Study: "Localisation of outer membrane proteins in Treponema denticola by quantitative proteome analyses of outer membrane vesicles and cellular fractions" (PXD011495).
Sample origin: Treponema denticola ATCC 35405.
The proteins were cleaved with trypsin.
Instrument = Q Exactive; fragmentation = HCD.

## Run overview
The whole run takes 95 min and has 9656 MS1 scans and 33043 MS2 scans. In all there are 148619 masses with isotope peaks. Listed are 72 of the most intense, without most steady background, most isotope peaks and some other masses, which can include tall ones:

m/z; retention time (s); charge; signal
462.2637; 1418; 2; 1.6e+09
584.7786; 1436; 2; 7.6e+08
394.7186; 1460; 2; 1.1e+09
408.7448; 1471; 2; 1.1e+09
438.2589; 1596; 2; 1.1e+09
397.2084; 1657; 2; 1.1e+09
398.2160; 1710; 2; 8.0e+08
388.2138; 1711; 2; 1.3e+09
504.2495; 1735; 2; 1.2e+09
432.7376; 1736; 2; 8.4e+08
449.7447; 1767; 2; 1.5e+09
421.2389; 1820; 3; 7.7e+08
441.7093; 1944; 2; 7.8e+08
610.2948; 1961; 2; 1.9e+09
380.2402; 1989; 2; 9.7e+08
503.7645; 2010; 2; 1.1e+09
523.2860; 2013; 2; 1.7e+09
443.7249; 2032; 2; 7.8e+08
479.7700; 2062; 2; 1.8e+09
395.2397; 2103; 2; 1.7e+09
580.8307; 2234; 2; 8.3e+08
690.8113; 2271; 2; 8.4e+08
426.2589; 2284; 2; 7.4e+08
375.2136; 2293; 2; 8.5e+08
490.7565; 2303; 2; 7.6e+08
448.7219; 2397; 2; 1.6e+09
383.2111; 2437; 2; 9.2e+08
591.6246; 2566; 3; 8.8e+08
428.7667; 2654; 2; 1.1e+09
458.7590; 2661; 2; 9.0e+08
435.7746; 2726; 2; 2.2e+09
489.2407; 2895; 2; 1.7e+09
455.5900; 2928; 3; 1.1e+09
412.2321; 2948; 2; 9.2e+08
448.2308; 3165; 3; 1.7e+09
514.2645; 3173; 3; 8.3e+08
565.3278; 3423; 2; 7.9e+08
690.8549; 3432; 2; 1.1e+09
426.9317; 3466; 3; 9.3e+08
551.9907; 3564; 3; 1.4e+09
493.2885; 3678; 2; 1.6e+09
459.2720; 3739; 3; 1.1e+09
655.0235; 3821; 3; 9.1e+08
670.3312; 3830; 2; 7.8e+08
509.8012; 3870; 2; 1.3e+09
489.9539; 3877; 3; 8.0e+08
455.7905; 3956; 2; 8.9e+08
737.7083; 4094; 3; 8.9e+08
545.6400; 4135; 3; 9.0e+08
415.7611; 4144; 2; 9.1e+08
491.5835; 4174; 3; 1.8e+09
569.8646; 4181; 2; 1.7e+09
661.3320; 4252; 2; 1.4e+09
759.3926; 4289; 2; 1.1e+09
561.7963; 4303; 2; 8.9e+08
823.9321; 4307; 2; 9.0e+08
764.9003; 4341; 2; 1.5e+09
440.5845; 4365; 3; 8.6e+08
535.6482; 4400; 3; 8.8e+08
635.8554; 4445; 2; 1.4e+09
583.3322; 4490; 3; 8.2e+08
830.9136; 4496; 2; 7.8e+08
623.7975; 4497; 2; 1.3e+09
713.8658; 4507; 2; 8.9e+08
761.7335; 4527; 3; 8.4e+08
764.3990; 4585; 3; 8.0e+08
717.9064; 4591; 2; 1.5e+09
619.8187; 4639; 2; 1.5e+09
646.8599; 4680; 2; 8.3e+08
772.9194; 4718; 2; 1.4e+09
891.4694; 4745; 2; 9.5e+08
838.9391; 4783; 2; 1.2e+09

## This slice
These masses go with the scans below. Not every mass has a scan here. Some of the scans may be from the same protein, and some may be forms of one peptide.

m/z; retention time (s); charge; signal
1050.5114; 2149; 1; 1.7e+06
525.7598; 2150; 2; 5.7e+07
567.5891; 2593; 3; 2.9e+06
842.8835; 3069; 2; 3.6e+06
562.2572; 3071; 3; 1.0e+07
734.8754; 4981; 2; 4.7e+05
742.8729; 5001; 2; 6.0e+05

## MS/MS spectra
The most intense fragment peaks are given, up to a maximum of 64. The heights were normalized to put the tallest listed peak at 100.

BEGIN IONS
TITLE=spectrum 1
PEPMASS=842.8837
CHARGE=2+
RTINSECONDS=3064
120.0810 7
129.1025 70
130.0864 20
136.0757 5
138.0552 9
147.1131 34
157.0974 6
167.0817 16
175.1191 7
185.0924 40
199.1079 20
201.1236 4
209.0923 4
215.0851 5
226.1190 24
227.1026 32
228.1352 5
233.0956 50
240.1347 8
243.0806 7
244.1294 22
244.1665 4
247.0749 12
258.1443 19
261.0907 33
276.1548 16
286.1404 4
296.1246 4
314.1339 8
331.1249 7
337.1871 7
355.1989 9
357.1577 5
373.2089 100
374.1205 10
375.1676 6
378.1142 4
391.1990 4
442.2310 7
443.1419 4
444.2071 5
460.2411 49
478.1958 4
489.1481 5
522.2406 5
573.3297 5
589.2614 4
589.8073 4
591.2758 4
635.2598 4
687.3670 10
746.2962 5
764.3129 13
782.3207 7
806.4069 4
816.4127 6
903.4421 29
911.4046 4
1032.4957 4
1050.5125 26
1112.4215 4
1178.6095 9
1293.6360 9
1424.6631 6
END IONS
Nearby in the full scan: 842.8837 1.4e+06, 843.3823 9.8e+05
Peaks accounted for: {"immonium F": 120.0810, "y1-H2O": 129.1025, "y1-NH3": 130.0864, "y1": 147.1131, "int(SP-CO)": 157.0974, "int(SP-H2O)": 167.0817, "int(SP)": 185.0924, "int(PE-CO)": 199.1079, "int(IS)": 201.1236, "int(PE-H2O)": 209.0923, "int(PE)": 227.1026, "int(NI)": 228.1352, "a2": 233.0956, "b2-H2O": 243.0806, "int(DK)": 244.1294, "int(MD)": 247.0749, "y2-H2O": 258.1443, "b2": 261.0907, "y2": 276.1548, "int(SPE-H2O)": 296.1246, "int(SPE)": 314.1339, "int(SEN)": 331.1249, "y3-H2O": 355.1989, "y3": 373.2089, "b3-H2O": 374.1205, "int(MDK)": 375.1676, "int(MMD)": 378.1142, "int(DKF)": 391.1990, "y4-H2O": 442.2310, "int(SENI)": 444.2071, "y4": 460.2411, "int(FSEN)": 478.1958, "b4-H2O": 489.1481, "int(MDKF)": 522.2406, "y5": 573.3297, "y10 2+": 589.8073, "b5": 635.2598, "y6": 687.3670, "b6-H2O": 764.3129, "b6": 782.3207, "y7": 816.4127, "y8": 903.4421, "y9-H2O": 1032.4957, "y9": 1050.5125, "y10": 1178.6095, "y11": 1293.6360, "y12": 1424.6631}
Rank 1: EMMDKFSENISPEK
Match confidence: 99%
From: Lipoprotein (TDE_2188, Q73KM9)

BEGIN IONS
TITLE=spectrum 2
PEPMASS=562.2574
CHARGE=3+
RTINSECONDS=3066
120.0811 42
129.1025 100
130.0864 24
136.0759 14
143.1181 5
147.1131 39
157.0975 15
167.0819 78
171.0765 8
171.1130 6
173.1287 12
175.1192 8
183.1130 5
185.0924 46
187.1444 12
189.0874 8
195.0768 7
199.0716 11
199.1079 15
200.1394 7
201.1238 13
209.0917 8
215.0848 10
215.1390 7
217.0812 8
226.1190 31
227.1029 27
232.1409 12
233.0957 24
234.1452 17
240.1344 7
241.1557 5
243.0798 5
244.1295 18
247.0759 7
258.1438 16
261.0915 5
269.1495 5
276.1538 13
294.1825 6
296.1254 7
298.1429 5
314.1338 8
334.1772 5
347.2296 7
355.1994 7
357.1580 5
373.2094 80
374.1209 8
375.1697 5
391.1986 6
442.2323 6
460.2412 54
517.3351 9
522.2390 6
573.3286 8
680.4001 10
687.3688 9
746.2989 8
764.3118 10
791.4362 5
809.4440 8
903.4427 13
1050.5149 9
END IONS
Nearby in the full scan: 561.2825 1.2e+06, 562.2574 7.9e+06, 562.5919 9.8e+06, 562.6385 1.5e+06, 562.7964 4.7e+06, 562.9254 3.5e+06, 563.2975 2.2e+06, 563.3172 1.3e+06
Same neutral mass as scan 1, at another charge and at about the same time. The peaks in common include scan 1's y1, y2, y3, y4, y5, y6, y8 and y9.
Peaks accounted for: {"immonium F": 120.0811, "y1-H2O": 129.1025, "y1-NH3": 130.0864, "y1": 147.1131, "a2": 233.0957, "b2-H2O": 243.0798, "y2-H2O": 258.1438, "b2": 261.0915, "y2": 276.1538, "int(SPE-H2O)": 296.1254, "int(SPE)": 314.1338, "y3-H2O": 355.1994, "y3": 373.2094, "b3-H2O": 374.1209, "int(MDK)": 375.1697, "int(DKF)": 391.1986, "y4-H2O": 442.2323, "y4": 460.2412, "int(MDKF)": 522.2390, "y5": 573.3286, "y6": 687.3688, "b6-H2O": 764.3118, "y8": 903.4427, "y9": 1050.5149}
Rank 1: EMMDKFSENISPEK
Match confidence: 99%
From: Lipoprotein (TDE_2188, Q73KM9)
Probable second peptide in the scan: ESVEYGLISK (2+), giving b2 217.0812, y2 234.1452, y3 347.2296, y5 517.3351, y6 680.4001, y7 809.4440

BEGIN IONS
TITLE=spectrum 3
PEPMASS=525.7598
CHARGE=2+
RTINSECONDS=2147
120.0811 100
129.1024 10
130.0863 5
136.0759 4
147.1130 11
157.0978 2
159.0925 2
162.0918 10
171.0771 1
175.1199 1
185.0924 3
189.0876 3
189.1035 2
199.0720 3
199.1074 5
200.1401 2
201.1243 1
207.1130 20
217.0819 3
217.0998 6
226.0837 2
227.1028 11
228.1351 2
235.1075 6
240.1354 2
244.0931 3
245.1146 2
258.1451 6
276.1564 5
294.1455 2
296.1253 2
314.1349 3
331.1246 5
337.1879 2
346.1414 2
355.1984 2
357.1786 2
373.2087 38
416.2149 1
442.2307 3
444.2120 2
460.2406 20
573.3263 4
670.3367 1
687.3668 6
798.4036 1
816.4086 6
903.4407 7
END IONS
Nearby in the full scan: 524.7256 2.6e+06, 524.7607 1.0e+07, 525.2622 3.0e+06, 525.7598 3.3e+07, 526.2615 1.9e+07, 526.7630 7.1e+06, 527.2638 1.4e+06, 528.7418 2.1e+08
Against scan 2, the neutral mass is about 634.25 Da lighter. Recurring here: scan 2's y1, y2, y3, y4, y5, y6 and y8.
Peaks accounted for: {"immonium F": 120.0811, "y1-H2O": 129.1024, "y1-NH3": 130.0863, "y1": 147.1130, "int(SP-CO)": 157.0978, "int(SP)": 185.0924, "int(SE-CO)": 189.0876, "int(SE-H2O)": 199.0720, "int(PE-CO)": 199.1074, "int(NI-CO)": 200.1401, "int(IS)": 201.1243, "a2": 207.1130, "int(SE)": 217.0819, "b2-H2O": 217.0998, "int(EN-H2O)": 226.0837, "int(PE)": 227.1028, "int(NI)": 228.1351, "b2": 235.1075, "int(EN)": 244.0931, "y2-H2O": 258.1451, "y2": 276.1564, "int(SPE-H2O)": 296.1253, "int(SPE)": 314.1349, "int(SEN)": 331.1246, "b3-H2O": 346.1414, "y3-H2O": 355.1984, "int(ENI)": 357.1786, "y3": 373.2087, "y4-H2O": 442.2307, "int(SENI)": 444.2120, "y4": 460.2406, "y5": 573.3263, "y6-NH3": 670.3367, "y6": 687.3668, "y7-H2O": 798.4036, "y7": 816.4086, "y8": 903.4407}
Rank 1: FSENISPEK
Match confidence: 99%
From: Lipoprotein (TDE_2188, Q73KM9)

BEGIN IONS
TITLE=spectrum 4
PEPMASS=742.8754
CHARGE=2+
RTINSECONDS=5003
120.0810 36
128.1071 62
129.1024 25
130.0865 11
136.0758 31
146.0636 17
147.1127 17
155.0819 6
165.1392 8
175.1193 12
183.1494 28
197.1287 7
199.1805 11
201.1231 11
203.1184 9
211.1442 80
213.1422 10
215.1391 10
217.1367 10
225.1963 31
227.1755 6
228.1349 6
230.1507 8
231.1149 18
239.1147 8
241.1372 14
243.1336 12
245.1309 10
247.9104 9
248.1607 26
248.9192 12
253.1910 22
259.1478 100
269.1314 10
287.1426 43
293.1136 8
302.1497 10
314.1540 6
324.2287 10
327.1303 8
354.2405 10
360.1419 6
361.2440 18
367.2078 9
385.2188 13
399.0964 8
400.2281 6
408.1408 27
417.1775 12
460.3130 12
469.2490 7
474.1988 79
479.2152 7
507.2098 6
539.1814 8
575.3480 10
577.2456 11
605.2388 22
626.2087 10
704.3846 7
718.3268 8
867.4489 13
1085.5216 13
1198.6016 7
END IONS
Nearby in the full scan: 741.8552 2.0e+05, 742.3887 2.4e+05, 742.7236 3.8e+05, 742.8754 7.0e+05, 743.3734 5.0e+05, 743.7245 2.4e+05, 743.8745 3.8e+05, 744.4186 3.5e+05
Peaks accounted for: {"y1-H2O": 129.1024, "y1-NH3": 130.0865, "immonium Y": 136.0758, "y1": 147.1127, "y2-H2O": 230.1507, "y2": 248.1607, "a2": 259.1478, "b2-H2O": 269.1314, "b2": 287.1426, "y3": 361.2440, "b3": 400.2281, "int(YED)": 408.1408, "y4": 460.3130, "b4-H2O": 469.2490, "int(YEDV)": 507.2098, "int(MYED)": 539.1814, "y5": 575.3480, "y6": 704.3846, "y7": 867.4489, "y9": 1085.5216, "y10": 1198.6016}
Rank 1: [Delta:H(2)C(2)]-LM[Oxidation]LSMYEDVLTK
Match confidence: 85%
From: Lipoprotein (TDE_2188, Q73KM9)

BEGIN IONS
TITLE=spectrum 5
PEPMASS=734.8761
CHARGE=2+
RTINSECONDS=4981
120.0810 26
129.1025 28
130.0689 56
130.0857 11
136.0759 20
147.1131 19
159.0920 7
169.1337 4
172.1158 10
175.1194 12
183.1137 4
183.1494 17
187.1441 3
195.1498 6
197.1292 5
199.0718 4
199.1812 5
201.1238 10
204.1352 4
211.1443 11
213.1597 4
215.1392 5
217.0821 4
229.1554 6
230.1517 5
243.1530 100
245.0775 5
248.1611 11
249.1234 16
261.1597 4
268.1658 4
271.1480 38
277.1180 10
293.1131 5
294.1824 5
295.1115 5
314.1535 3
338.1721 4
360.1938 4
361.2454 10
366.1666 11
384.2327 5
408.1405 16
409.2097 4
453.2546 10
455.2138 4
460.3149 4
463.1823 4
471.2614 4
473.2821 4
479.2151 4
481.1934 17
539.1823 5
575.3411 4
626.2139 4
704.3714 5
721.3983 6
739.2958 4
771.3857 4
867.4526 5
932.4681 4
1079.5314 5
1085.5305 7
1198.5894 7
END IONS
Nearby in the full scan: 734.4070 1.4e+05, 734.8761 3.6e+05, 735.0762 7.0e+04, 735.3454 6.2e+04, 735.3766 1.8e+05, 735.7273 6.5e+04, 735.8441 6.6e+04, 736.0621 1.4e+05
Relative to scan 4, the neutral mass is about 16.00 Da lighter. The peaks in common include scan 4's y1, y2, y3, y4, y5, y7 and y9. Shifted by that mass: that scan's b2 to 271.1480, b3 to 384.2327.
Peaks accounted for: {"y1-H2O": 129.1025, "y1-NH3": 130.0857, "immonium Y": 136.0759, "y1": 147.1131, "int(LS-H2O)": 183.1137, "int(LT-CO)": 187.1441, "int(LT-H2O)": 197.1292, "int(LS)": 201.1238, "int(VL)": 213.1597, "int(LT)": 215.1392, "int(ED-CO)": 217.0821, "y2-H2O": 230.1517, "a2": 243.1530, "int(ED)": 245.0775, "y2": 248.1611, "b2": 271.1480, "int(YE)": 293.1131, "int(MY)": 295.1115, "y3": 361.2454, "b3": 384.2327, "int(YED)": 408.1405, "b4-H2O": 453.2546, "y4": 460.3149, "b4": 471.2614, "int(MYED)": 539.1823, "y5": 575.3411, "y7": 867.4526, "y9": 1085.5305}
Rank 1: [Delta:H(2)C(2)]-LMLSMYEDVLTK
Match confidence: 85%
From: Lipoprotein (TDE_2188, Q73KM9)

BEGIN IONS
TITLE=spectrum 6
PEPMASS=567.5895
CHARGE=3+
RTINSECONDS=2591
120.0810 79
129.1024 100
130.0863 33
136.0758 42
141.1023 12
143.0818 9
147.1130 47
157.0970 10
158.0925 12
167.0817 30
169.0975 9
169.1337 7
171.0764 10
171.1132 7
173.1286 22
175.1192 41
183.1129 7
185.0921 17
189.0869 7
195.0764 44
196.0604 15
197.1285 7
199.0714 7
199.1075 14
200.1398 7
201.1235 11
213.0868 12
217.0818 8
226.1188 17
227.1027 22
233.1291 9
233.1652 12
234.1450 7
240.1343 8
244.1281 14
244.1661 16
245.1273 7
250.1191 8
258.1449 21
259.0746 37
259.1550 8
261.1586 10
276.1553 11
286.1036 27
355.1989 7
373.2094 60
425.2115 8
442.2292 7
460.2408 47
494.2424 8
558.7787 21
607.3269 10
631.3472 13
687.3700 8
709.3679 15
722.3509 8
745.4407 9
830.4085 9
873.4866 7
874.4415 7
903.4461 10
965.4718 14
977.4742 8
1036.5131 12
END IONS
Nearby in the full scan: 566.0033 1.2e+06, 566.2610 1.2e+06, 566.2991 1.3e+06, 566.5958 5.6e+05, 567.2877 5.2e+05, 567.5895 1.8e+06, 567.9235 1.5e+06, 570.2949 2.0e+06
Relative to scan 1, the neutral mass is about 15.99 Da heavier. Recurring here: scan 1's y1, y2, y3, y4, y6 and y8.
Peaks accounted for: {"immonium F": 120.0810, "y1-H2O": 129.1024, "y1-NH3": 130.0863, "y1": 147.1130, "b2-CH4SO": 213.0868, "y2-H2O": 258.1449, "b2-H2O": 259.0746, "y2": 276.1553, "y3-H2O": 355.1989, "y3": 373.2094, "y4-H2O": 442.2292, "y4": 460.2408, "y6": 687.3700, "y8": 903.4461}
Rank 1: EM[Oxidation]MDKFSENISPEK
Match confidence: 80%
Alternatives: EMM[Oxidation]DKFSENISPEK (10%)
The fragments leave the site open.
From: Lipoprotein (TDE_2188, Q73KM9)

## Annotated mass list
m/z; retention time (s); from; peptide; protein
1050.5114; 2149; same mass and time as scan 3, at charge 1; FSENISPEK; Lipoprotein (Q73KM9)
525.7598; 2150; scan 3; FSENISPEK; Lipoprotein (Q73KM9)
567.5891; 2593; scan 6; EM[Oxidation]MDKFSENISPEK (site uncertain); Lipoprotein (Q73KM9)
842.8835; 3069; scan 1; EMMDKFSENISPEK; Lipoprotein (Q73KM9)
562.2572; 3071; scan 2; EMMDKFSENISPEK; Lipoprotein (Q73KM9)
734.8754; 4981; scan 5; [Delta:H(2)C(2)]-LMLSMYEDVLTK; Lipoprotein (Q73KM9)
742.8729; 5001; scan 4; [Delta:H(2)C(2)]-LM[Oxidation]LSMYEDVLTK; Lipoprotein (Q73KM9)

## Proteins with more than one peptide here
- Scans 1, 2, 3, 4, 5 and 6: 3 peptides of Lipoprotein (TDE_2188, Q73KM9). These scans cover residues 252-277 of its 515 residues.